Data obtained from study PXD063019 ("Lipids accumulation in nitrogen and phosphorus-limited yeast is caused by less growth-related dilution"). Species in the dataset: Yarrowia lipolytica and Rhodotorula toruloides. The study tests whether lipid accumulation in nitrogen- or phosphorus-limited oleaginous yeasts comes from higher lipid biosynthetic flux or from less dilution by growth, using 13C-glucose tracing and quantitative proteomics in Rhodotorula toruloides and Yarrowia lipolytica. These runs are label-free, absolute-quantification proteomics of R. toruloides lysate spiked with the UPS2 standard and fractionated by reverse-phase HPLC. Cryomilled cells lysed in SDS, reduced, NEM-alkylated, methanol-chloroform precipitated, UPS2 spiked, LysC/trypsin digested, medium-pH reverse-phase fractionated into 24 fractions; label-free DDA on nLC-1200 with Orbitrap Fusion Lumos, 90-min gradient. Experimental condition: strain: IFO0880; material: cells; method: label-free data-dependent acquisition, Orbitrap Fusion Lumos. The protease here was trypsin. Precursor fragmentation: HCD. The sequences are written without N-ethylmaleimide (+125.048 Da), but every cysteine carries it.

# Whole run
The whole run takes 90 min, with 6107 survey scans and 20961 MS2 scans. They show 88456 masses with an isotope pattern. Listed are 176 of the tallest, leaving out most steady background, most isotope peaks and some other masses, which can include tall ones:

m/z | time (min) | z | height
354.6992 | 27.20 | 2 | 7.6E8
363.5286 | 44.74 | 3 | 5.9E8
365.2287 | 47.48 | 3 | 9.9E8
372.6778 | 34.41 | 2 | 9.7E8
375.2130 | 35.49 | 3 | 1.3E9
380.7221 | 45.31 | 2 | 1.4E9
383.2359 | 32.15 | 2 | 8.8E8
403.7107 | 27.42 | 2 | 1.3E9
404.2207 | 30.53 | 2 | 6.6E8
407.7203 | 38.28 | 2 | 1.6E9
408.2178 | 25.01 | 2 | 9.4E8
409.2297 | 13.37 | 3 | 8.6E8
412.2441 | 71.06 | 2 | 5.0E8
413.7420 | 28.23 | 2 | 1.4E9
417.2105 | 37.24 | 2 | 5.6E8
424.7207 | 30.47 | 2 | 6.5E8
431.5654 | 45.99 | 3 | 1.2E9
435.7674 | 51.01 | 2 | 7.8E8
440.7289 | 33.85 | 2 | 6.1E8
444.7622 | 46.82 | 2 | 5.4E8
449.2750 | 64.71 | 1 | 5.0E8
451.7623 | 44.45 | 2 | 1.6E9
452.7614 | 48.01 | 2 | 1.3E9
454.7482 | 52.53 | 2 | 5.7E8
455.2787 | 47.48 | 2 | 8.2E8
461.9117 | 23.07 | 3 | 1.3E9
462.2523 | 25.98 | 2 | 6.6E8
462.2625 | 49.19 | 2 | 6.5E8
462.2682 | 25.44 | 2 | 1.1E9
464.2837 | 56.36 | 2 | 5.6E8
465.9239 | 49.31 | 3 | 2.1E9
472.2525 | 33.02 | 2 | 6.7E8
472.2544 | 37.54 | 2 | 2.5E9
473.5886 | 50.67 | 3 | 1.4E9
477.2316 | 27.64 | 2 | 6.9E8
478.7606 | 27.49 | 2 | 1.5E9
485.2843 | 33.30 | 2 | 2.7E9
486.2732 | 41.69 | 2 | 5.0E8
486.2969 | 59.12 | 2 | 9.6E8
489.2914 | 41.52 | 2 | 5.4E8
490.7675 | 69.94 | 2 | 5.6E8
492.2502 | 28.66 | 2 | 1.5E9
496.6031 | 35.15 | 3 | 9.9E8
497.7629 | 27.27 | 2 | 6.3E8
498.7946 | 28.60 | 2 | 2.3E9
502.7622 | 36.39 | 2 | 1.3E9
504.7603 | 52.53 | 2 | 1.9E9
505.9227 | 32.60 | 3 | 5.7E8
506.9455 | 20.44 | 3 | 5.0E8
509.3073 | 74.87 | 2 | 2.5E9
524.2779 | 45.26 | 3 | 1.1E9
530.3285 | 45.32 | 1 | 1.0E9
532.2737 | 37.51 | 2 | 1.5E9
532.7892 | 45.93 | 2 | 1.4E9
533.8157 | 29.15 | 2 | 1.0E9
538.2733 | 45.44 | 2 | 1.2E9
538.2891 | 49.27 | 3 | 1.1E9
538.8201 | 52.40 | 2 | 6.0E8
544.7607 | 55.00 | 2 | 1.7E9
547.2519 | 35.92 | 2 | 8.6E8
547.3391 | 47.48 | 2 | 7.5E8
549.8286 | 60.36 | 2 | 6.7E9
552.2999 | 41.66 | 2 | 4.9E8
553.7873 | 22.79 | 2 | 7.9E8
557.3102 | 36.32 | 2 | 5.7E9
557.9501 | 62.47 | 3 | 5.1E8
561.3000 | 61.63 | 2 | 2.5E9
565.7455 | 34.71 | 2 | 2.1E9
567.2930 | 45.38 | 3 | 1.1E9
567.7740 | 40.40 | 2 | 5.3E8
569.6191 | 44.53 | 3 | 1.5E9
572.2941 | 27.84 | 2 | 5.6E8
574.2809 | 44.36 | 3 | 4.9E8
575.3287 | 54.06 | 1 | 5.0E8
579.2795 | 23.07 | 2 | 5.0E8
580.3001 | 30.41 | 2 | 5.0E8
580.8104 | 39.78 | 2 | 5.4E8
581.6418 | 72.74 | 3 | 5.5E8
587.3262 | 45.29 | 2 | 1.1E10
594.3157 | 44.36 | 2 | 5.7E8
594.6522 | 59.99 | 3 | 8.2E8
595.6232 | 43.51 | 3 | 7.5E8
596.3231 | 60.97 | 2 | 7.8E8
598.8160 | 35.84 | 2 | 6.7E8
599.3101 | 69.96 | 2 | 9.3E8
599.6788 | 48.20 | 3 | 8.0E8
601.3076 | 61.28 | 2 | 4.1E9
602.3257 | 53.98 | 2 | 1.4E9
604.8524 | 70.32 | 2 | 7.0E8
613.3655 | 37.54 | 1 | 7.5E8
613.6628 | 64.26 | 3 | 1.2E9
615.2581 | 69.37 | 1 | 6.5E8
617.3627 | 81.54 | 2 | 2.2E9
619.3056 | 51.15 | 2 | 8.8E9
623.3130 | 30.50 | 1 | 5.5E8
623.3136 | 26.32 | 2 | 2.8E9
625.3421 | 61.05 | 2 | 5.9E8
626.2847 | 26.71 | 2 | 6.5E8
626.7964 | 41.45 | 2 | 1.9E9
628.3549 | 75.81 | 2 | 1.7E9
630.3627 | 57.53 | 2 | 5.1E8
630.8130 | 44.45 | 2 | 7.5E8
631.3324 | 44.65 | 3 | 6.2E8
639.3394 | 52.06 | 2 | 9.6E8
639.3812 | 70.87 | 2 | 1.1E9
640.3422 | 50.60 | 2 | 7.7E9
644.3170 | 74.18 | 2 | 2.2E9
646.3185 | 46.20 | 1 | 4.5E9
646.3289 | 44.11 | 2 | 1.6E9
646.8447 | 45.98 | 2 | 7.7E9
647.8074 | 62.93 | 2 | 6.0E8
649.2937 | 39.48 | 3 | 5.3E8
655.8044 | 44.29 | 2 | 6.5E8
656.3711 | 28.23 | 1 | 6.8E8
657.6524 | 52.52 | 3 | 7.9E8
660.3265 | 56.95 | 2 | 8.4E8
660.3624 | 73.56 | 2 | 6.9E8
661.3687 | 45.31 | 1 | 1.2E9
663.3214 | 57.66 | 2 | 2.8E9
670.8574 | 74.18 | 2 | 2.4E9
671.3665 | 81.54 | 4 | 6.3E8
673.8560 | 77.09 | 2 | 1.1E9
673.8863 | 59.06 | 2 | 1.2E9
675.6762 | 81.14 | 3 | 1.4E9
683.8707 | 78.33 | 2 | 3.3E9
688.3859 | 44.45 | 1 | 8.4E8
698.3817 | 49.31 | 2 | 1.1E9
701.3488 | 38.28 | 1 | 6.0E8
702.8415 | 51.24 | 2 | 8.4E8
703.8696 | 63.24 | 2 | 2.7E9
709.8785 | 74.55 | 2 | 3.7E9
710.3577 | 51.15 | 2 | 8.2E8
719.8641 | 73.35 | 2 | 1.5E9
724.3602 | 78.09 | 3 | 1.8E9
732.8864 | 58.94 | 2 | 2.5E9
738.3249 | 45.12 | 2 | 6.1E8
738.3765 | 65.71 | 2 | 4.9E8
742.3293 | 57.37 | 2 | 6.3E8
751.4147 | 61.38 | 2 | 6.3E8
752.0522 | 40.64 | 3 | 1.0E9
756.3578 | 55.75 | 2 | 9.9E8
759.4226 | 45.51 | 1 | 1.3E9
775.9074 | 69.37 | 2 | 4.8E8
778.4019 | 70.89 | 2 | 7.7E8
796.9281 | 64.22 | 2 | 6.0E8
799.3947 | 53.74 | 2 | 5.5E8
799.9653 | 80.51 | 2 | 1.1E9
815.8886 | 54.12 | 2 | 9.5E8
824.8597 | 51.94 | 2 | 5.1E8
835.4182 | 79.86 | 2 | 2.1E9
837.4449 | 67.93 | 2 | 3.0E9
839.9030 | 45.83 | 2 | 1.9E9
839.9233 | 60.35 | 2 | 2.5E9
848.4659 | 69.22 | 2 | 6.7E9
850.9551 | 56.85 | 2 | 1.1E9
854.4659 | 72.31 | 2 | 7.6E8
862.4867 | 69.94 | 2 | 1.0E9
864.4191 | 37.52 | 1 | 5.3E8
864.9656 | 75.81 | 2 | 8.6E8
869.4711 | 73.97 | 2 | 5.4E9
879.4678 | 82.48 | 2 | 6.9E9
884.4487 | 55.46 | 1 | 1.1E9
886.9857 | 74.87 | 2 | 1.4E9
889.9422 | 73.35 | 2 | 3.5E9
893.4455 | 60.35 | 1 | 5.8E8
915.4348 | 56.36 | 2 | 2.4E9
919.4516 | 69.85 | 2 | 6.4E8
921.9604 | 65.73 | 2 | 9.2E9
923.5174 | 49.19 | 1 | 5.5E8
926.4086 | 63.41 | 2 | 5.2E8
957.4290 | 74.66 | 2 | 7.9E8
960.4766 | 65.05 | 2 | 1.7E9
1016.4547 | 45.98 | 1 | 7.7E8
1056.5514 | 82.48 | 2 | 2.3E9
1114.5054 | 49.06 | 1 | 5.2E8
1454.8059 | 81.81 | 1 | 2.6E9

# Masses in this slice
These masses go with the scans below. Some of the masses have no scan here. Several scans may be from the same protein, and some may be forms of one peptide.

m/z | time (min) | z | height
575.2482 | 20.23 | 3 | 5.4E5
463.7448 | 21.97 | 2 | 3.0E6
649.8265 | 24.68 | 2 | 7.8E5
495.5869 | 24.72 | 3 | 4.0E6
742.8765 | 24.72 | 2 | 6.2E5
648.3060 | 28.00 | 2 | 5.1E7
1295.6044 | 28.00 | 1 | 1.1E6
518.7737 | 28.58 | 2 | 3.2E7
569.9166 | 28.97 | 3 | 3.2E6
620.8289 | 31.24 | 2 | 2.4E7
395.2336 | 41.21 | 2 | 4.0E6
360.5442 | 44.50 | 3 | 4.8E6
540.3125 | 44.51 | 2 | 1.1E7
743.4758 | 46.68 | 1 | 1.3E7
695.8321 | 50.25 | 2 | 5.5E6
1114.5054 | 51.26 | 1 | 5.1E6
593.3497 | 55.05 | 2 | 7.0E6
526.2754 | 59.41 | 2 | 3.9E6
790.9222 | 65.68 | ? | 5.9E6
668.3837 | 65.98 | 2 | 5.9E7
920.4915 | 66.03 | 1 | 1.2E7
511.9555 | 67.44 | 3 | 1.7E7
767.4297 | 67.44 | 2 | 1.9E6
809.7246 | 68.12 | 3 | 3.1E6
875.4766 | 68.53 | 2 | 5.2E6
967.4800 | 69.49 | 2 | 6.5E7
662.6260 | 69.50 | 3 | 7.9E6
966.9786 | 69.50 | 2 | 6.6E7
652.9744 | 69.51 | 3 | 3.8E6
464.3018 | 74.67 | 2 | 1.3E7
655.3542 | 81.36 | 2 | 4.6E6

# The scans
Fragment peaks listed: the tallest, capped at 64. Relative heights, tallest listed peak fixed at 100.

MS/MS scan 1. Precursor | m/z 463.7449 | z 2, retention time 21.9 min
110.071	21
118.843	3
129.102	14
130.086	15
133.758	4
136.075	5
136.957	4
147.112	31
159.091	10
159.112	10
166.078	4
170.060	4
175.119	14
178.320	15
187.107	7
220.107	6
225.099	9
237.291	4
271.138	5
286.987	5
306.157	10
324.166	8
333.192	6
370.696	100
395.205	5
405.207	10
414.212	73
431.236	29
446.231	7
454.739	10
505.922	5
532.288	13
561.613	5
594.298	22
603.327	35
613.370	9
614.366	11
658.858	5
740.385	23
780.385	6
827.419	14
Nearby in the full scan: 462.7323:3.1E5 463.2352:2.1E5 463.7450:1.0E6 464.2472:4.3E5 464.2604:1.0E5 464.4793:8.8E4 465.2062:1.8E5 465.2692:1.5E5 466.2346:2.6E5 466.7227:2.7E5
Matched peaks: 147.112 [y1], 333.192 [y2], 532.288 [y4], 603.327 [y5], 740.385 [y6], 370.696 [y6²⁺], 827.419 [y7], 414.212 [y7²⁺], 187.107 [b2], 324.166 [b3], 395.205 [b4], 594.298 [b6], 780.385 [b7], 129.102 [y1-H2O], 130.086 [y1-NH3], 405.207 [y7-H2O²⁺], 306.157 [b3-H2O], 159.112 [a2], 454.739 [precursor-H2O²⁺], 225.099 [int(SH)], 110.071 [imm(H)], 159.091 [imm(W)]
Proposed peptide: VSHAQAWK
P(correct): 99%
From: U3 small nucleolar RNA-associated protein 10 (FGENESH: predicted gene_13.77, A0A0K3CT51)

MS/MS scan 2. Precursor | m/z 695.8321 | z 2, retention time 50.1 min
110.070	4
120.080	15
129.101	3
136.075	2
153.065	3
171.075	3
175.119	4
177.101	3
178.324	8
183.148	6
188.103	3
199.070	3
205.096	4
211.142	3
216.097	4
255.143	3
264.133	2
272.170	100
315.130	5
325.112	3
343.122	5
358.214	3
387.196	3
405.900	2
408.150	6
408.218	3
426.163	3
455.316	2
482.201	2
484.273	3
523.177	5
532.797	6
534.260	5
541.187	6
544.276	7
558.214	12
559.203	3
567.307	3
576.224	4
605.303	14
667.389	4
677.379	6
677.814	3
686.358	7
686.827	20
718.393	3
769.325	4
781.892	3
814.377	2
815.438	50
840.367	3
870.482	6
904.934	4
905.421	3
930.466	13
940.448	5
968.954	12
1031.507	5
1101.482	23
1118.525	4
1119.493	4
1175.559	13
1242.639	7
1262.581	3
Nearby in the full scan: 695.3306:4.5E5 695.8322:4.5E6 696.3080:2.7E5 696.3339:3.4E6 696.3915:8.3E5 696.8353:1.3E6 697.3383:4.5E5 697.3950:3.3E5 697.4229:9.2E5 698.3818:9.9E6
Matched peaks: 175.119 [y1], 272.170 [y2], 387.196 [y3], 534.260 [y4], 605.303 [y5], 718.393 [y6], 815.438 [y7], 408.218 [y7²⁺], 930.466 [y8], 1031.507 [y9], 1175.559 [y11], 1262.581 [y12], 216.097 [b2], 576.224 [b6], 1119.493 [b11], 255.143 [y2-NH3], 199.070 [b2-NH3], 343.122 [b4-NH3], 558.214 [b6-H2O], 559.203 [b6-NH3], 769.325 [b8-NH3], 840.367 [b9-NH3], 1101.482 [b11-H2O], 188.103 [a2], 686.827 [precursor-H2O²⁺], 183.148 [int(PI-CO)], 211.142 [int(PI)], 544.276 [int(PIAFD)], 120.080 [imm(F)]
Proposed peptide: QSGSTDPIAFDPR
P(correct): 99%
From: Zn(2)-C6 fungal-type domain-containing protein (AAT19DRAFT_13257, A0A2T0AE02)

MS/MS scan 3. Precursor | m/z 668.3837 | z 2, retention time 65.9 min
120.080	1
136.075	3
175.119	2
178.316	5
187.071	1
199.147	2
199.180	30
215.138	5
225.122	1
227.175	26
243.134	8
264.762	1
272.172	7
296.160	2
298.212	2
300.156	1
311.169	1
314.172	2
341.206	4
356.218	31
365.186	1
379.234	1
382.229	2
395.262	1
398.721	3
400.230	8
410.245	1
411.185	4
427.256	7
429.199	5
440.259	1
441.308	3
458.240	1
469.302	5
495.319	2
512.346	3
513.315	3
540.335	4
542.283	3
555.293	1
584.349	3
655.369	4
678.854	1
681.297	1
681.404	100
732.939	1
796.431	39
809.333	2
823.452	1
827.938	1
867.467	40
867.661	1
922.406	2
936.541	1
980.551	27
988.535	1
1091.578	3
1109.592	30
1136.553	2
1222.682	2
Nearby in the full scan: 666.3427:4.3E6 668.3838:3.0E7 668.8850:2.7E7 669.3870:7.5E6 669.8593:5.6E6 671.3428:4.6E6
Matched peaks: 175.119 [y1], 272.172 [y2], 400.230 [y3], 513.315 [y4], 584.349 [y5], 681.404 [y6], 341.206 [y6²⁺], 796.431 [y7], 398.721 [y7²⁺], 867.467 [y8], 980.551 [y9], 1109.592 [y10], 1222.682 [y11], 227.175 [b2], 356.218 [b3], 469.302 [b4], 540.335 [b5], 655.369 [b6], 823.452 [b8], 936.541 [b9], 1091.578 [y10-H2O], 199.180 [a2], 441.308 [a4], 512.346 [a5], 187.071 [int(AD)], 215.138 [int(LE-CO)], 225.122 [int(LE-H2O)], 243.134 [int(LE)], 296.160 [int(ELA-H2O)], 300.156 [int(LAD)], 314.172 [int(ELA)], 427.256 [int(LELA)], 429.199 [int(ELAD)]
Proposed peptide: LLELADPAIQPR
P(correct): 99%
From: U3 small nucleolar RNA-associated protein 10 (FGENESH: predicted gene_13.77, A0A0K3CT51)

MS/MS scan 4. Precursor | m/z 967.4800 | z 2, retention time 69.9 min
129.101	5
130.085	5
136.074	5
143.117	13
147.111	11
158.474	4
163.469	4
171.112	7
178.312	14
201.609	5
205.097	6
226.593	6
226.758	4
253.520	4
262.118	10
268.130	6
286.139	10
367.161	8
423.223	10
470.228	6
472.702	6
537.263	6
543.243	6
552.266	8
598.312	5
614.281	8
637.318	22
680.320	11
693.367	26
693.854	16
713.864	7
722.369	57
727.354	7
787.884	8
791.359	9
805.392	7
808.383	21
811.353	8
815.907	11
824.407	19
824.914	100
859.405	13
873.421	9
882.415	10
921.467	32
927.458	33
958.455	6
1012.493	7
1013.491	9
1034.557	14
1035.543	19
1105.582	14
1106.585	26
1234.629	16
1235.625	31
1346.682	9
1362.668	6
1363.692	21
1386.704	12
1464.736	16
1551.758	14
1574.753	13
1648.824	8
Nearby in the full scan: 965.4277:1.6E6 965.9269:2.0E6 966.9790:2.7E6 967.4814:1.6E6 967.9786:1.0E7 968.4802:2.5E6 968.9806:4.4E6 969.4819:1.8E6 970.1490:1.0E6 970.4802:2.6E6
Matched peaks: 147.111 [y1], 423.223 [y3], 552.266 [y4], 680.320 [y5], 808.383 [y6], 921.467 [y7], 1034.557 [y8], 1105.582 [y9], 1234.629 [y10], 1362.668 [y11], 824.407 [y14²⁺], 171.112 [b2], 286.139 [b3], 470.228 [b5], 1012.493 [b10], 129.101 [y1-H2O], 130.085 [y1-NH3], 791.359 [y6-NH3], 815.907 [y14-NH3²⁺], 873.421 [y15-NH3²⁺], 268.130 [b3-H2O], 811.353 [b8-NH3], 1235.625 [b12-H2O], 1363.692 [b13-H2O], 143.117 [a2], 958.455 [precursor-NH3²⁺], 543.243 [int(PSTQE)], 824.914 [y14²⁺ M+1], 1013.491 [b10 M+1], 1106.585 [y9 M+1]
Proposed peptide: GLDPSTQEAIIQQEFEK as its M+1 isotope
P(correct): 98%
From: U4/U6 snRNA-associated-splicing factor PRP24 (AAT19DRAFT_11173, A0A2S9ZXG1)

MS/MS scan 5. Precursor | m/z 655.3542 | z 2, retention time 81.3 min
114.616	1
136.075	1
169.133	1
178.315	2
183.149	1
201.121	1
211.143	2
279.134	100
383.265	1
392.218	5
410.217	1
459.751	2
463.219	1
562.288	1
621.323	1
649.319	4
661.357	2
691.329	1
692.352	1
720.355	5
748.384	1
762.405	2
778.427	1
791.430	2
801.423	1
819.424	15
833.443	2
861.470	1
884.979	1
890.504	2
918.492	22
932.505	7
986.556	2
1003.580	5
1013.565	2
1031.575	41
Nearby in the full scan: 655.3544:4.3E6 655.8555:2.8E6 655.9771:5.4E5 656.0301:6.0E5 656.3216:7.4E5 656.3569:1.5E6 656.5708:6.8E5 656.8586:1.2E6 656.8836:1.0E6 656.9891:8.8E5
Matched peaks: 279.134 [y2], 392.218 [y3], 649.319 [b5], 720.355 [b6], 819.424 [b7], 410.217 [b7²⁺], 918.492 [b8], 459.751 [b8²⁺], 1031.575 [b9], 1013.565 [b9-H2O], 621.323 [a5], 791.430 [a7], 890.504 [a8], 1003.580 [a9], 183.149 [int(LP-CO)], 211.143 [int(LP)], 383.265 [int(LAVV)], 463.219 [int(DYLA)], 136.075 [imm(Y)]
Proposed peptide: KEDYLAVVLPY
P(correct): 99%
From: U3 small nucleolar RNA-associated protein 10 (FGENESH: predicted gene_13.77, A0A0K3CT51)

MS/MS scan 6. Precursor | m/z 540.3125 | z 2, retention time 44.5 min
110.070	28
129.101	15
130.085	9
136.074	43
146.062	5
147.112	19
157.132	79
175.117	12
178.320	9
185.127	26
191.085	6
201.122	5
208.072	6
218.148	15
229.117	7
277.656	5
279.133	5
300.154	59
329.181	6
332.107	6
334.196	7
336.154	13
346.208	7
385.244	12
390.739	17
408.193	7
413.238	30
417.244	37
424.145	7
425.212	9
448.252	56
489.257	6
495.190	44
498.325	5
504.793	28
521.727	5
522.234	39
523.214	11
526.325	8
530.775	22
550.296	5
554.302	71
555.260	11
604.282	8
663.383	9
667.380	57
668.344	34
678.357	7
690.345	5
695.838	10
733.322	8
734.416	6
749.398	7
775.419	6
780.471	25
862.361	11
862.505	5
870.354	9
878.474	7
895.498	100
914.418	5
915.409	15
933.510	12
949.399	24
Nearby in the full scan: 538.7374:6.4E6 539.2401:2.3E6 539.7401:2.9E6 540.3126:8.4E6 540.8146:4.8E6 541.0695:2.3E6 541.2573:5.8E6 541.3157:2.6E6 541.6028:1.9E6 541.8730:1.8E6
Matched peaks: 147.112 [y1], 218.148 [y2], 346.208 [y3], 417.244 [y4], 554.302 [y5], 277.656 [y5²⁺], 667.380 [y6], 334.196 [y6²⁺], 780.471 [y7], 390.739 [y7²⁺], 895.498 [y8], 448.252 [y8²⁺], 504.793 [y9²⁺], 185.127 [b2], 300.154 [b3], 413.238 [b4], 526.325 [b5], 663.383 [b6], 734.416 [b7], 933.510 [b9], 129.101 [y1-H2O], 130.085 [y1-NH3], 201.122 [y2-NH3], 329.181 [y3-NH3], 878.474 [y8-NH3], 157.132 [a2], 385.244 [a4], 498.325 [a5], 229.117 [int(LD)], 110.070 [imm(H)]
Proposed peptide: ALDLLHAQAK
P(correct): 99%
From: U3 small nucleolar RNA-associated protein 10 (FGENESH: predicted gene_13.77, A0A0K3CT51)

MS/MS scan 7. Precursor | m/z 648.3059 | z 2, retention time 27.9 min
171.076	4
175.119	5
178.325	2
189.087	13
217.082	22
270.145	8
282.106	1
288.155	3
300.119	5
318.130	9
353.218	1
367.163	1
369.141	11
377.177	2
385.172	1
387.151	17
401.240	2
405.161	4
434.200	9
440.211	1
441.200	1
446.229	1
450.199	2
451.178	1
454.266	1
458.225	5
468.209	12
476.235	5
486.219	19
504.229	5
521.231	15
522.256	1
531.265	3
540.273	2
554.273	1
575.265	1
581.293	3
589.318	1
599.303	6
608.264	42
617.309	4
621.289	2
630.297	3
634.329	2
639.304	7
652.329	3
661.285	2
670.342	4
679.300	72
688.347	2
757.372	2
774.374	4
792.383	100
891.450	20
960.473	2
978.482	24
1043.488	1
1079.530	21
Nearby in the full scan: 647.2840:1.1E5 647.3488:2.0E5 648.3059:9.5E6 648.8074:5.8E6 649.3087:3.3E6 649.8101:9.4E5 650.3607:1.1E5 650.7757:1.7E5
Matched peaks: 175.119 [y1], 377.177 [y3], 434.200 [y4], 521.231 [y5], 608.264 [y6], 679.300 [y7], 792.383 [y8], 891.450 [y9], 446.229 [y9²⁺], 978.482 [y10], 1079.530 [y11], 540.273 [y11²⁺], 217.082 [b2], 318.130 [b3], 405.161 [b4], 504.229 [b5], 617.309 [b6], 688.347 [b7], 661.285 [y7-H2O], 774.374 [y8-H2O], 960.473 [y10-H2O], 531.265 [y11-H2O²⁺], 300.119 [b3-H2O], 387.151 [b4-H2O], 486.219 [b5-H2O], 599.303 [b6-H2O], 670.342 [b7-H2O], 757.372 [b8-H2O], 189.087 [a2], 476.235 [a5], 589.318 [a6], 639.304 [precursor-H2O²⁺], 270.145 [int(TSV-H2O)], 288.155 [int(TSV)], 401.240 [int(TSVL)]
Proposed peptide: SETSVLASSGSDR
P(correct): 99%
From: DDB1- and CUL4-associated factor 13 (FGENESH: predicted gene_6.358, A0A0K3CGC4)

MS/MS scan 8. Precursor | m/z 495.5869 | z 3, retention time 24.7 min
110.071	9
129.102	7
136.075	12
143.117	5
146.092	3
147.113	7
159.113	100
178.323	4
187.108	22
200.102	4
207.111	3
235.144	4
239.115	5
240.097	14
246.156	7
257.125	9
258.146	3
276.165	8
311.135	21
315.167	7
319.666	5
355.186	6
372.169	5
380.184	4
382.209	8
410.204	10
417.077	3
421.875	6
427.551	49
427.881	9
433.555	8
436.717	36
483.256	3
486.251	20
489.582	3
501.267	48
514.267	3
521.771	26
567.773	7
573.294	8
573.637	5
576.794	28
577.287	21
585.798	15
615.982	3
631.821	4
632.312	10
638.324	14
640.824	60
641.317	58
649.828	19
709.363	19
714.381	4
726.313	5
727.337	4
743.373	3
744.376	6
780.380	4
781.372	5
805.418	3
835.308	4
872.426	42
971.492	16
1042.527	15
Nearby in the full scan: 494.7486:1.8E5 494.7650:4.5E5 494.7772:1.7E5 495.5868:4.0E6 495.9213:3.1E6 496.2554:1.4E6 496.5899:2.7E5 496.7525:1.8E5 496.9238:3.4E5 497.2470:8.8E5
Matched peaks: 147.113 [y1], 501.267 [y5], 638.324 [y6], 319.666 [y6²⁺], 709.363 [y7], 355.186 [y7²⁺], 872.426 [y8], 436.717 [y8²⁺], 971.492 [y9], 486.251 [y9²⁺], 1042.527 [y10], 521.771 [y10²⁺], 585.798 [y11²⁺], 649.828 [y12²⁺], 433.555 [y12³⁺], 187.108 [b2], 315.167 [b3], 514.267 [b5], 129.102 [y1-H2O], 258.146 [y2-H2O], 483.256 [y5-H2O], 576.794 [y11-H2O²⁺], 577.287 [y11-NH3²⁺], 640.824 [y12-H2O²⁺], 641.317 [y12-NH3²⁺], 159.113 [a2], 489.582 [precursor-H2O³⁺], 200.102 [int(QA)], 257.125 [int(QQ)], 372.169 [int(YAH)], 110.071 [imm(H)], 136.075 [imm(Y)]
Proposed peptide: SVQQAVYAHPGAEK
P(correct): 99%
From: U3 small nucleolar RNA-associated protein 10 (FGENESH: predicted gene_13.77, A0A0K3CT51)

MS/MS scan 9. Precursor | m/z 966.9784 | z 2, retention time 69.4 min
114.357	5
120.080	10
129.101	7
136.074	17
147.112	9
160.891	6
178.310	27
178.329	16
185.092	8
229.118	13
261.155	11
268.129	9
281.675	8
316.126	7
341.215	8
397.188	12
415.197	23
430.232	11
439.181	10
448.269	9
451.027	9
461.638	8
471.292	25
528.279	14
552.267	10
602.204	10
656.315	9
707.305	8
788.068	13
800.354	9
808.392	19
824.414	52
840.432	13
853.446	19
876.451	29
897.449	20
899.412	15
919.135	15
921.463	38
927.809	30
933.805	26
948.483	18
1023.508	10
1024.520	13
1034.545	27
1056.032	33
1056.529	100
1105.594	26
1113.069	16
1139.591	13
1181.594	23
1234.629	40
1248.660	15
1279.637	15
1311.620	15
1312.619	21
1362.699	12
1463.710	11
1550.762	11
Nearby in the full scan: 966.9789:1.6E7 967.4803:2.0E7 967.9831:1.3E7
Matched peaks: 147.112 [y1], 552.267 [y4], 808.392 [y6], 921.463 [y7], 1034.545 [y8], 1105.594 [y9], 1234.629 [y10], 1362.699 [y11], 1463.710 [y12], 1550.762 [y13], 824.414 [y14²⁺], 899.412 [b9], 129.101 [y1-H2O], 268.129 [b3-H2O], 120.080 [imm(F)]
Proposed peptide: GLDPSTQEAIIQQEFEK
P(correct): 99%
From: U4/U6 snRNA-associated-splicing factor PRP24 (AAT19DRAFT_11173, A0A2S9ZXG1)

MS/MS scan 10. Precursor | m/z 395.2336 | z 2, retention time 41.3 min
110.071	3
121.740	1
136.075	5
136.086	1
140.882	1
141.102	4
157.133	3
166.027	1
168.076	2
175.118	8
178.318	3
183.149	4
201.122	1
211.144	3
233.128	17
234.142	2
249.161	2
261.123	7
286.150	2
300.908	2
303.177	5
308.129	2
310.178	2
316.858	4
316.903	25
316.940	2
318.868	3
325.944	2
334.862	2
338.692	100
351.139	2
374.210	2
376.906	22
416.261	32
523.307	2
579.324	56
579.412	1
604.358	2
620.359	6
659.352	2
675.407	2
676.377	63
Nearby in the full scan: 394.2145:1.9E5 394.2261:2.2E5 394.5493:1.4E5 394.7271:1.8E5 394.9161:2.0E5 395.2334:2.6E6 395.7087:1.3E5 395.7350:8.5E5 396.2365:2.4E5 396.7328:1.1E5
Matched peaks: 175.118 [y1], 303.177 [y3], 416.261 [y4], 579.324 [y5], 676.377 [y6], 338.692 [y6²⁺], 211.144 [b2], 374.210 [b3], 286.150 [y3-NH3], 659.352 [y6-NH3], 183.149 [a2], 233.128 [int(PY-CO)], 261.123 [int(PY)], 136.075 [imm(Y)]
Proposed peptide: LPYLAGR
P(correct): 75%
Other contenders: LPYIAGR [25%]
The sequence fits with Ile and with Leu.
From: U3 small nucleolar RNA-associated protein 10 (FGENESH: predicted gene_13.77, A0A0K3CT51)

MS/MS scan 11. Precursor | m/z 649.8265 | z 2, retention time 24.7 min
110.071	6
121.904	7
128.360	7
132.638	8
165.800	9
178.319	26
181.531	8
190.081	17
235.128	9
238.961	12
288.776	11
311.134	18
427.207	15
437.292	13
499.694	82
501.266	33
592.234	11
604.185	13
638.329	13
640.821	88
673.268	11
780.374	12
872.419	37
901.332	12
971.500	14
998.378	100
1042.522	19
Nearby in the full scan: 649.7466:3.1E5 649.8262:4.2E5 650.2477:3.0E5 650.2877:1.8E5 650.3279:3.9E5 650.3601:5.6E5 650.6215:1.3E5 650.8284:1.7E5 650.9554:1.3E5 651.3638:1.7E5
Compared with scan 8, the neutral mass is about 186.10 Da lighter. Recurring here: scan 8's y5, y6, y8, y9 and y10.
Matched peaks: 501.266 [y5], 638.329 [y6], 872.419 [y8], 971.500 [y9], 1042.522 [y10], 311.134 [b3-NH3], 780.374 [b7-H2O], 640.821 [precursor-H2O²⁺], 110.071 [imm(H)]
Proposed peptide: QQAVYAHPGAEK
P(correct): 90%
From: U3 small nucleolar RNA-associated protein 10 (FGENESH: predicted gene_13.77, A0A0K3CT51)

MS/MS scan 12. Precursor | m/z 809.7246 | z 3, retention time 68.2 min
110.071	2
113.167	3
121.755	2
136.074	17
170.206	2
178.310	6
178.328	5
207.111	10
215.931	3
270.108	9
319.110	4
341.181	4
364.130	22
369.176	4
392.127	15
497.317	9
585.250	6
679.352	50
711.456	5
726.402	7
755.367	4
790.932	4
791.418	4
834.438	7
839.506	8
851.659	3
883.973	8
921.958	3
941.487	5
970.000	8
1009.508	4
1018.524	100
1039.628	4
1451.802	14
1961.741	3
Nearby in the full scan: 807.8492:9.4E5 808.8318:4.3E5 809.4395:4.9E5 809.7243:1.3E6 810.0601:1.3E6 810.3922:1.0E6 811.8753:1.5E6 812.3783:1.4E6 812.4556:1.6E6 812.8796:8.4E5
Matched peaks: 497.317 [y4], 711.456 [y6], 839.506 [y7], 1039.628 [y9], 1451.802 [y12], 726.402 [y12²⁺], 790.932 [y13²⁺], 834.438 [y14²⁺], 883.973 [y15²⁺], 941.487 [y16²⁺], 970.000 [y17²⁺], 1018.524 [y18²⁺], 679.352 [y18³⁺], 755.367 [y19³⁺], 392.127 [b2], 1009.508 [y18-H2O²⁺], 364.130 [a2], 270.108 [int(PGD)], 369.176 [int(PGDV)], 585.250 [int(PGDVSE)], 136.074 [imm(Y)]
Proposed peptide: YCPGDVSEPEWTVQTLPRPK
P(correct): 99%
From: BY PROTMAP: gi|472588286|gb|EMS25758.1| nucleoporin Pom152 [Rhodosporidium toruloides NP11] gi|647396073|emb|CDR38095.1| RHTO0S03e03422g1_1 [Rhodosporidium toruloides] (FGENESH: predicted gene_8.175, A0A0K3CFG7)

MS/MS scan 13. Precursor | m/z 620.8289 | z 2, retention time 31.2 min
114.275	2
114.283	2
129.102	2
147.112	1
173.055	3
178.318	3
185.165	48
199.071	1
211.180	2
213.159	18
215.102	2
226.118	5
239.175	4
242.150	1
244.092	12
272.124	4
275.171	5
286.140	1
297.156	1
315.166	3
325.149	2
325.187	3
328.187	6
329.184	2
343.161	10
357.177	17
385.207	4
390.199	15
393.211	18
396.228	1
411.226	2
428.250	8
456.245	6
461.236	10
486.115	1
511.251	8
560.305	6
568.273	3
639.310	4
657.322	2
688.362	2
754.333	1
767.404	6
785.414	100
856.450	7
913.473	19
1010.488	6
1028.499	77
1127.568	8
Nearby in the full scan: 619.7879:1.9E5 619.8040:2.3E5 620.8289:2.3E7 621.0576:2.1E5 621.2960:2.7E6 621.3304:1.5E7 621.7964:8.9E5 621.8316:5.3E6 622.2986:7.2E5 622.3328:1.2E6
Matched peaks: 147.112 [y1], 275.171 [y3], 390.199 [y4], 461.236 [y5], 560.305 [y6], 688.362 [y7], 785.414 [y8], 393.211 [y8²⁺], 856.450 [y9], 913.473 [y10], 1028.499 [y11], 1127.568 [y12], 213.159 [b2], 328.187 [b3], 385.207 [b4], 456.245 [b5], 129.102 [y1-H2O], 1010.488 [y11-H2O], 185.165 [a2], 428.250 [a5], 173.055 [int(DG)], 215.102 [int(VD)], 226.118 [int(PQ)], 244.092 [int(DGA)], 272.124 [int(VDG)], 286.140 [int(VAN(deam))], 297.156 [int(APQ)], 325.187 [int(PQV)], 343.161 [int(VDGA)], 511.251 [int(PQVAN(deam))], 568.273 [int(PQVAN(deam)G)]
Proposed peptide: IVDGAPQVAN(deam)GAK
P(correct): 99%
From: Putative ribosomal protein (FGENESH: predicted gene_10.2, A0A0K3CI39)

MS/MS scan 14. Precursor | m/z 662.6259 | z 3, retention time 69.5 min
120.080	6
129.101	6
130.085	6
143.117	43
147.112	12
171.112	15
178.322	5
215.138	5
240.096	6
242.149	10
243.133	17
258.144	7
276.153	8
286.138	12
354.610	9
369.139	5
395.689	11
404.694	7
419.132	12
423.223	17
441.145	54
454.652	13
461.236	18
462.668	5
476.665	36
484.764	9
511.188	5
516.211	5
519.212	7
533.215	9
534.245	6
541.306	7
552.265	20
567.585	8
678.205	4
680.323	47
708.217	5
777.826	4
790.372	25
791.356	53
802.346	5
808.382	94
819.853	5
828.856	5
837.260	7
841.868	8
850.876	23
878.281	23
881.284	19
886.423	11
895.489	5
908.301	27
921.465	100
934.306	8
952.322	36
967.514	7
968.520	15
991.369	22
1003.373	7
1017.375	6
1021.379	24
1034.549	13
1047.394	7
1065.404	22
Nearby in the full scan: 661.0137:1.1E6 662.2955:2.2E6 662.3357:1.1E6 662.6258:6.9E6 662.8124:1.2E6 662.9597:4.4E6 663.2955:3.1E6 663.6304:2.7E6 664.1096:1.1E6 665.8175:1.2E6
Against scan 9, the neutral mass is about 52.91 Da heavier. Shared peaks include scan 9's y1, y4, y6, y7 and y8. Moved by the same mass, divided by the ion's charge: that scan's b9 to 952.322, y14²⁺ to 850.876.
Matched peaks: 147.112 [y1], 276.153 [y2], 423.223 [y3], 552.265 [y4], 680.323 [y5], 808.382 [y6], 404.694 [y6²⁺], 921.465 [y7], 461.236 [y7²⁺], 1034.549 [y8], 802.346 [y13²⁺], 850.876 [y14²⁺], 567.585 [y14³⁺], 171.112 [b2], 286.138 [b3], 881.284 [b8], 952.322 [b9], 1065.404 [b10], 129.101 [y1-H2O], 130.085 [y1-NH3], 790.372 [y6-H2O], 791.356 [y6-NH3], 395.689 [y6-H2O²⁺], 841.868 [y14-H2O²⁺], 934.306 [b9-H2O], 1047.394 [b10-H2O], 143.117 [a2], 258.144 [a3], 242.149 [int(IQ)], 120.080 [imm(F)]
Proposed peptide: GLDPSTQEAIIQQEFEK and an iron(III) ion in place of three protons (+52.911 Da), position not fixed by the fragments
P(correct): 90%
From: U4/U6 snRNA-associated-splicing factor PRP24 (AAT19DRAFT_11173, A0A2S9ZXG1)

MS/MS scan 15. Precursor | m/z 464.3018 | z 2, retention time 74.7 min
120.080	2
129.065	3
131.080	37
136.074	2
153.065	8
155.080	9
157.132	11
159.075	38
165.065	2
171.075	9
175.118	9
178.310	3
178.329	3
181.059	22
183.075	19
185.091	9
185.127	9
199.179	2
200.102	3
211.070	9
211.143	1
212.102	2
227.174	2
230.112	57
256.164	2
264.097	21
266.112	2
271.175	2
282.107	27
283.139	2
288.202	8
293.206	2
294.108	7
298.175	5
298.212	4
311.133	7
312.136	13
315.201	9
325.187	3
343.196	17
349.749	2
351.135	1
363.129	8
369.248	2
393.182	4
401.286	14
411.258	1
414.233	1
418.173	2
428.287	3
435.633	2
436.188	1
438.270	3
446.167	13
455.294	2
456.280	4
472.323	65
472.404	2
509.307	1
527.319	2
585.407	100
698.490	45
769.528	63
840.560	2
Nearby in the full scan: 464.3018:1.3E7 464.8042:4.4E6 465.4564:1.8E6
Matched peaks: 175.118 [y1], 288.202 [y2], 401.286 [y3], 472.323 [y4], 585.407 [y5], 293.206 [y5²⁺], 698.490 [y6], 349.749 [y6²⁺], 769.528 [y7], 840.560 [y8], 159.075 [b2], 230.112 [b3], 343.196 [b4], 456.280 [b5], 527.319 [b6], 271.175 [y2-NH3], 212.102 [b3-H2O], 325.187 [b4-H2O], 438.270 [b5-H2O], 509.307 [b6-H2O], 131.080 [a2], 315.201 [a4], 428.287 [a5], 455.294 [precursor-H2O²⁺], 157.132 [int(AL-CO)], 185.127 [int(AL)], 199.179 [int(LL-CO)], 227.174 [int(LL)], 256.164 [int(AAL)], 298.212 [int(ALL)], 369.248 [int(AALL)]
Proposed peptide: SAALLALIR
P(correct): 70%
Other contenders: SAALLAILR [25%]
The sequence fits with Ile and with Leu.
From: U3 small nucleolar RNA-associated protein 10 (FGENESH: predicted gene_13.77, A0A0K3CT51)

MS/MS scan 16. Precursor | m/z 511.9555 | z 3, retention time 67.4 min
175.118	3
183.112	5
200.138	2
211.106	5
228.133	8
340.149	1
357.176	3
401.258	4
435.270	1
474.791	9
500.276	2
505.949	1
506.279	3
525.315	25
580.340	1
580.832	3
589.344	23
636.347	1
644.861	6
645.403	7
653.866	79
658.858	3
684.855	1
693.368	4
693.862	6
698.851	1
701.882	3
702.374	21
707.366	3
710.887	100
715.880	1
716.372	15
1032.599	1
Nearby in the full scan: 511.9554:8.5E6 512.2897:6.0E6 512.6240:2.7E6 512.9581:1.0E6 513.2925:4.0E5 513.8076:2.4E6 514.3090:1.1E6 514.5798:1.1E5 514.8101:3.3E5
Matched peaks: 175.118 [y1], 435.270 [y3], 645.403 [y5], 401.258 [y6²⁺], 474.791 [y7²⁺], 525.315 [y8²⁺], 589.344 [y9²⁺], 653.866 [y10²⁺], 710.887 [y11²⁺], 228.133 [b2], 357.176 [b3], 1032.599 [y8-NH3], 580.340 [y9-H2O²⁺], 580.832 [y9-NH3²⁺], 644.861 [y10-H2O²⁺], 701.882 [y11-H2O²⁺], 702.374 [y11-NH3²⁺], 211.106 [b2-NH3], 340.149 [b3-NH3], 200.138 [a2], 505.949 [precursor-H2O³⁺], 506.279 [precursor-NH3³⁺]
Proposed peptide: LNEQTFRPLFLR
P(correct): 99%
From: U3 small nucleolar RNA-associated protein 10 (FGENESH: predicted gene_13.77, A0A0K3CT51)

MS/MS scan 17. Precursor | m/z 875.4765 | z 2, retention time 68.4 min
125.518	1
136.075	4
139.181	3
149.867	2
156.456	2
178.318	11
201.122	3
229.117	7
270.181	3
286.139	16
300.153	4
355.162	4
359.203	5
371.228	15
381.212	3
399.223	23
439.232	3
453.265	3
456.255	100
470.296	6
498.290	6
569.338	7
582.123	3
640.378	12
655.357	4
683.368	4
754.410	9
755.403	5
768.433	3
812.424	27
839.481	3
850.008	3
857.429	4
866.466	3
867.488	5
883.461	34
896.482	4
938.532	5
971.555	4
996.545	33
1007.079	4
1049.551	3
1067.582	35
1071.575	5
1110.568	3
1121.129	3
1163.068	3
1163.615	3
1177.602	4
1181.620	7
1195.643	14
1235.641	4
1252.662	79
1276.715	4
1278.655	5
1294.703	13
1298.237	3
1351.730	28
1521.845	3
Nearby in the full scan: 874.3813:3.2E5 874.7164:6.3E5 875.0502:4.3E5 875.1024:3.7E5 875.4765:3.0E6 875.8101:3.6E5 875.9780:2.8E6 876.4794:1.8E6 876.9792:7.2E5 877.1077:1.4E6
Matched peaks: 359.203 [y3], 456.255 [y4], 569.338 [y5], 640.378 [y6], 755.403 [y7], 812.424 [y8], 883.461 [y9], 996.545 [y10], 1067.582 [y11], 1195.643 [y12], 1252.662 [y13], 1351.730 [y14], 1521.845 [y16], 229.117 [b2], 286.139 [b3], 399.223 [b4], 498.290 [b5], 683.368 [b7], 754.410 [b8], 867.488 [b9], 938.532 [b10], 1110.568 [b12], 1181.620 [b13], 1294.703 [b14], 439.232 [y4-NH3], 1235.641 [y13-NH3], 381.212 [b4-H2O], 1163.615 [b13-H2O], 201.122 [a2], 371.228 [a4], 470.296 [a5], 866.466 [precursor-H2O²⁺], 270.181 [int(GLV)], 300.153 [int(EGL)]
Proposed peptide: VEGLVGQALAGDALPPSR
P(correct): 99%
From: Putative ribosomal protein (FGENESH: predicted gene_10.2, A0A0K3CI39)

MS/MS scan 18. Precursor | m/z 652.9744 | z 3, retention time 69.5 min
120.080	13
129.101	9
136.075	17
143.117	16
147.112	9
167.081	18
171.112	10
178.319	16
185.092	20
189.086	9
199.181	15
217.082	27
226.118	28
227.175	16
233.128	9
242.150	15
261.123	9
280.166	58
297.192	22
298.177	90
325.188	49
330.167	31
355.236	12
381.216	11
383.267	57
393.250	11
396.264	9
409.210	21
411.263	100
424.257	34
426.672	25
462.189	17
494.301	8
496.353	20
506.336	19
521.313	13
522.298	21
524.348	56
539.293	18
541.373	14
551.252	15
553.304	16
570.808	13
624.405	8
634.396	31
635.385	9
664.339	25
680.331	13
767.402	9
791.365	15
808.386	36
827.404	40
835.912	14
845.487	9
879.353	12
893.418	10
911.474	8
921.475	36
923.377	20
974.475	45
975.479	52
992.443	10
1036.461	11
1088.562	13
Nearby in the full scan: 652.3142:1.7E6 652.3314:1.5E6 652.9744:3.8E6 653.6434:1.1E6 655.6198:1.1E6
Matched peaks: 147.112 [y1], 680.331 [y5], 808.386 [y6], 921.475 [y7], 553.304 [y9²⁺], 171.112 [b2], 923.377 [b9], 1036.461 [b10], 791.365 [y6-NH3], 1088.562 [y9-NH3], 827.404 [y14-H2O²⁺], 143.117 [a2], 120.080 [imm(F)]
Proposed peptide: GLDPSTQEAIIQQEFEK and an aluminium ion in place of three protons (+23.958 Da), position not fixed by the fragments
P(correct): 40%
From: U4/U6 snRNA-associated-splicing factor PRP24 (AAT19DRAFT_11173, A0A2S9ZXG1), if the peptide is right

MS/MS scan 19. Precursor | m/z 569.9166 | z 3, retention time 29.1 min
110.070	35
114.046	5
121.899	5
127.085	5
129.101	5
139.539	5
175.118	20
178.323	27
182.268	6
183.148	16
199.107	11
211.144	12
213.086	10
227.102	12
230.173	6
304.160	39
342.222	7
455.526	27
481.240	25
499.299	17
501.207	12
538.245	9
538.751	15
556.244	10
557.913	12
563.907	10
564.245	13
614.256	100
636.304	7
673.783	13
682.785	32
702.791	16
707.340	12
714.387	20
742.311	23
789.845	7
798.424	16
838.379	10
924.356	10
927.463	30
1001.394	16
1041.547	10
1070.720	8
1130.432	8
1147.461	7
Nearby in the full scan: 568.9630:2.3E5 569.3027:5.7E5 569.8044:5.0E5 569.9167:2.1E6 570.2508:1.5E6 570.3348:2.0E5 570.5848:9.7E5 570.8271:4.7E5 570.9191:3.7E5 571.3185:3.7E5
Matched peaks: 175.118 [y1], 304.160 [y2], 556.244 [y4], 742.311 [y6], 1001.394 [y8], 501.207 [y8²⁺], 1130.432 [y9], 614.256 [y10²⁺], 682.785 [y11²⁺], 455.526 [y11³⁺], 789.845 [y13²⁺], 481.240 [b4], 707.340 [b6], 838.379 [b7], 702.791 [b12²⁺], 538.245 [y4-H2O], 673.783 [y11-H2O²⁺], 213.086 [b2-H2O], 563.907 [precursor-H2O³⁺], 564.245 [precursor-NH3³⁺], 199.107 [int(PE-CO)], 227.102 [int(PE)], 110.070 [imm(H)]
Proposed peptide: (ac)-STLHPEMQGEHDER
P(correct): 99%
From: Sodium/calcium exchanger protein-domain containing protein (AAT19DRAFT_8592, A0A2T0AHQ4)

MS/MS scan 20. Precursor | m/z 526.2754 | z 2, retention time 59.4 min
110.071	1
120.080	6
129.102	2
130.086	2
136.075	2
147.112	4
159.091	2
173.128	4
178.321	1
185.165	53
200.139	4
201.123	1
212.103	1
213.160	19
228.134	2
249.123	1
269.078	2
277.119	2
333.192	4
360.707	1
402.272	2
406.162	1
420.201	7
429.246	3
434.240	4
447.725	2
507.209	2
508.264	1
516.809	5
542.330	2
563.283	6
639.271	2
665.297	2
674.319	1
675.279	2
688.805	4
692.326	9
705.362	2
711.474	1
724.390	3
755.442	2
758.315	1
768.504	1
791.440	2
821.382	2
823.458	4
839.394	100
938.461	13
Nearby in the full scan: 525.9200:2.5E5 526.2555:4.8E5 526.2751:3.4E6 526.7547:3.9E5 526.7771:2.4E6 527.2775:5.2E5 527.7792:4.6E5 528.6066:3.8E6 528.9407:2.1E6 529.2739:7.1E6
Matched peaks: 147.112 [y1], 333.192 [y2], 434.240 [y3], 563.283 [y4], 692.326 [y5], 839.394 [y6], 420.201 [y6²⁺], 938.461 [y7], 213.160 [b2], 129.102 [y1-H2O], 130.086 [y1-NH3], 674.319 [y5-H2O], 821.382 [y6-H2O], 185.165 [a2], 249.123 [int(FE-CO)], 277.119 [int(FE)], 406.162 [int(FEE)], 507.209 [int(FEET)], 120.080 [imm(F)], 159.091 [imm(W)]
Proposed peptide: LVFEETWK
P(correct): 99%
From: RHTO0S04e12332g1_1 (RHTO0S_04e12332g, A0A061AQV2)

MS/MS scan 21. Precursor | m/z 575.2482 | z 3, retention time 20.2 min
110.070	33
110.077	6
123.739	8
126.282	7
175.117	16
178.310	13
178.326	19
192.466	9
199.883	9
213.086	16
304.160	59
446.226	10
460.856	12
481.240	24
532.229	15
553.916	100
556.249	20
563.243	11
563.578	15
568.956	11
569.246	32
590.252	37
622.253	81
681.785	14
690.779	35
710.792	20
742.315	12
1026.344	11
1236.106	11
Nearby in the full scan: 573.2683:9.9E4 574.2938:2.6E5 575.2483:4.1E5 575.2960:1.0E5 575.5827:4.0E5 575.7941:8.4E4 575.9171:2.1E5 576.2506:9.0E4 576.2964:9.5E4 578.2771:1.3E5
Relative to scan 19, this peptide measures about 15.99 Da heavier. Shared peaks include that scan's b4, y1, y2, y4 and y6. Moved by the same mass, divided by the ion's charge: that scan's b12²⁺ to 710.792, y10²⁺ to 622.253, y11²⁺ to 690.779, y11³⁺ to 460.856.
Matched peaks: 175.117 [y1], 304.160 [y2], 556.249 [y4], 742.315 [y6], 622.253 [y10²⁺], 690.779 [y11²⁺], 460.856 [y11³⁺], 481.240 [b4], 710.792 [b12²⁺], 590.252 [y10-CH4SO²⁺], 681.785 [y11-H2O²⁺], 213.086 [b2-H2O], 553.916 [precursor-CH4SO³⁺], 569.246 [precursor-H2O³⁺], 110.070 [imm(H)]
Proposed peptide: (ac)-STLHPEM(ox)QGEHDER
P(correct): 90%
From: Sodium/calcium exchanger protein-domain containing protein (AAT19DRAFT_8592, A0A2T0AHQ4)

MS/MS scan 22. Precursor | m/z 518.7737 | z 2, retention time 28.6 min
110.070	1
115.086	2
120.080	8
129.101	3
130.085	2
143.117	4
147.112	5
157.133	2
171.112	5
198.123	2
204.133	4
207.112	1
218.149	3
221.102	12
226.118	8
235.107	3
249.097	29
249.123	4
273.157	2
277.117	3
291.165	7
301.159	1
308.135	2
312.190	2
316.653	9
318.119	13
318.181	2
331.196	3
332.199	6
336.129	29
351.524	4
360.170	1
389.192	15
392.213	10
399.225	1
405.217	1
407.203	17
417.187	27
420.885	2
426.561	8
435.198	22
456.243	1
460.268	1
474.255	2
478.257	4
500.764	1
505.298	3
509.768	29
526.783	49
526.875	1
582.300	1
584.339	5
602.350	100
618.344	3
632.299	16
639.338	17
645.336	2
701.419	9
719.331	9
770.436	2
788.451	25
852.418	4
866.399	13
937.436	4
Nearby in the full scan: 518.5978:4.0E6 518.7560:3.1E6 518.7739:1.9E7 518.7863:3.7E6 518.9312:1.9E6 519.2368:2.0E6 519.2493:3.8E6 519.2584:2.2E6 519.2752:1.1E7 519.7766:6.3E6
Matched peaks: 147.112 [y1], 204.133 [y2], 291.165 [y3], 392.213 [y4], 505.298 [y5], 602.350 [y6], 701.419 [y7], 788.451 [y8], 249.097 [b2], 336.129 [b3], 435.198 [b4], 645.336 [b6], 129.101 [y1-H2O], 130.085 [y1-NH3], 273.157 [y3-H2O], 584.339 [y6-H2O], 770.436 [y8-H2O], 318.119 [b3-H2O], 417.187 [b4-H2O], 221.102 [a2], 308.135 [a3], 407.203 [a4], 509.768 [precursor-H2O²⁺], 312.190 [int(PLT)], 399.225 [int(PLTS)], 456.243 [int(PLTSG)], 110.070 [imm(H)]
Proposed peptide: (pyro)-QHSVPLTSGK
P(correct): 99%
From: BY PROTMAP: gi|472588286|gb|EMS25758.1| nucleoporin Pom152 [Rhodosporidium toruloides NP11] gi|647396073|emb|CDR38095.1| RHTO0S03e03422g1_1 [Rhodosporidium toruloides] (FGENESH: predicted gene_8.175, A0A0K3CFG7)

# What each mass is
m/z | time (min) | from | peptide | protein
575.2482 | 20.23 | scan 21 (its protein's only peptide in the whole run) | (ac)-STLHPEM(ox)QGEHDER | Sodium/calcium exchanger protein-domain containing protein (A0A2T0AHQ4) (rests on one peptide)
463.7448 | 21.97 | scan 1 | VSHAQAWK | U3 small nucleolar RNA-associated protein 10 (A0A0K3CT51)
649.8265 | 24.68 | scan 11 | QQAVYAHPGAEK | U3 small nucleolar RNA-associated protein 10 (A0A0K3CT51)
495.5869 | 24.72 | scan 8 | SVQQAVYAHPGAEK | U3 small nucleolar RNA-associated protein 10 (A0A0K3CT51)
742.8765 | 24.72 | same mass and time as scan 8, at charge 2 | SVQQAVYAHPGAEK | U3 small nucleolar RNA-associated protein 10 (A0A0K3CT51)
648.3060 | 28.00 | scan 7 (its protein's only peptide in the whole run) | SETSVLASSGSDR | DDB1- and CUL4-associated factor 13 (A0A0K3CGC4) (rests on one peptide)
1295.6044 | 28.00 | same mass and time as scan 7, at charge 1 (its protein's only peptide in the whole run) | SETSVLASSGSDR | DDB1- and CUL4-associated factor 13 (A0A0K3CGC4) (rests on one peptide)
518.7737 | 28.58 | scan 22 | (pyro)-QHSVPLTSGK | BY PROTMAP: gi|472588286|gb|EMS25758.1| nucleoporin Pom152 [Rhodosporidium toruloides NP11] gi|647396073|emb|CDR38095.1| RHTO0S03e03422g1_1 [Rhodosporidium toruloides] (A0A0K3CFG7)
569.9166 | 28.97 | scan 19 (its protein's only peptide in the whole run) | (ac)-STLHPEMQGEHDER | Sodium/calcium exchanger protein-domain containing protein (A0A2T0AHQ4) (rests on one peptide)
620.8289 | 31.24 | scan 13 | IVDGAPQVAN(deam)GAK | Putative ribosomal protein (A0A0K3CI39)
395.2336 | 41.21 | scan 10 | LPYLAGR (I or L uncertain) | U3 small nucleolar RNA-associated protein 10 (A0A0K3CT51)
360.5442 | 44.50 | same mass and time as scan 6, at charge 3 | ALDLLHAQAK | U3 small nucleolar RNA-associated protein 10 (A0A0K3CT51)
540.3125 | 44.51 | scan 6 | ALDLLHAQAK | U3 small nucleolar RNA-associated protein 10 (A0A0K3CT51)
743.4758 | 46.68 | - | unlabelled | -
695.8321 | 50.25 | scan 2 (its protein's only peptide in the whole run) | QSGSTDPIAFDPR | Zn(2)-C6 fungal-type domain-containing protein (A0A2T0AE02) (rests on one peptide)
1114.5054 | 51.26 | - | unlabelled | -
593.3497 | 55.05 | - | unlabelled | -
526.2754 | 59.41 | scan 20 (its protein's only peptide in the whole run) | LVFEETWK | RHTO0S04e12332g1_1 (A0A061AQV2) (rests on one peptide)
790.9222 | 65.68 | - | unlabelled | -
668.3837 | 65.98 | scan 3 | LLELADPAIQPR | U3 small nucleolar RNA-associated protein 10 (A0A0K3CT51)
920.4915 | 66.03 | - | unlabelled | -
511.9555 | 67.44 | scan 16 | LNEQTFRPLFLR | U3 small nucleolar RNA-associated protein 10 (A0A0K3CT51)
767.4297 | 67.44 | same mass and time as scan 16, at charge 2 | LNEQTFRPLFLR | U3 small nucleolar RNA-associated protein 10 (A0A0K3CT51)
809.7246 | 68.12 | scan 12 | YCPGDVSEPEWTVQTLPRPK | BY PROTMAP: gi|472588286|gb|EMS25758.1| nucleoporin Pom152 [Rhodosporidium toruloides NP11] gi|647396073|emb|CDR38095.1| RHTO0S03e03422g1_1 [Rhodosporidium toruloides] (A0A0K3CFG7)
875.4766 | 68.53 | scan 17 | VEGLVGQALAGDALPPSR | Putative ribosomal protein (A0A0K3CI39)
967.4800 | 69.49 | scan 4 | GLDPSTQEAIIQQEFEK as its M+1 isotope | U4/U6 snRNA-associated-splicing factor PRP24 (A0A2S9ZXG1)
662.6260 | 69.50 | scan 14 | GLDPSTQEAIIQQEFEK with an iron(III) ion in place of three protons (+52.911 Da) (unlocalised) | U4/U6 snRNA-associated-splicing factor PRP24 (A0A2S9ZXG1)
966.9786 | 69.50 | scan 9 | GLDPSTQEAIIQQEFEK | U4/U6 snRNA-associated-splicing factor PRP24 (A0A2S9ZXG1)
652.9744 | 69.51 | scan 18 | GLDPSTQEAIIQQEFEK + an aluminium ion in place of three protons (+23.958 Da) (site open) (only a guess) | U4/U6 snRNA-associated-splicing factor PRP24 (A0A2S9ZXG1), if the peptide is right
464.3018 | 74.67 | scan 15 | SAALLALIR (I or L uncertain) | U3 small nucleolar RNA-associated protein 10 (A0A0K3CT51)
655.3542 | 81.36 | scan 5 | KEDYLAVVLPY | U3 small nucleolar RNA-associated protein 10 (A0A0K3CT51)

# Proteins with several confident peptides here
- Scans 1, 3, 5, 6, 8, 10, 11, 15 and 16: 9 peptides of U3 small nucleolar RNA-associated protein 10 (FGENESH: predicted gene_13.77, A0A0K3CT51). These scans cover residues 575-589, 759-772, 1028-1035, 1057-1065, 1586-1597, 1711-1720 and 1881-1892 of its 2114 residues.
- Scans 12 and 22: 2 peptides of BY PROTMAP: gi|472588286|gb|EMS25758.1| nucleoporin Pom152 [Rhodosporidium toruloides NP11] gi|647396073|emb|CDR38095.1| RHTO0S03e03422g1_1 [Rhodosporidium toruloides] (FGENESH: predicted gene_8.175, A0A0K3CFG7). These scans cover residues 896-915 and 1187-1196 of its 1331 residues.
- Scans 13 and 17: 2 peptides of Putative ribosomal protein (FGENESH: predicted gene_10.2, A0A0K3CI39). These scans cover residues 680-697 and 776-788 of its 1298 residues.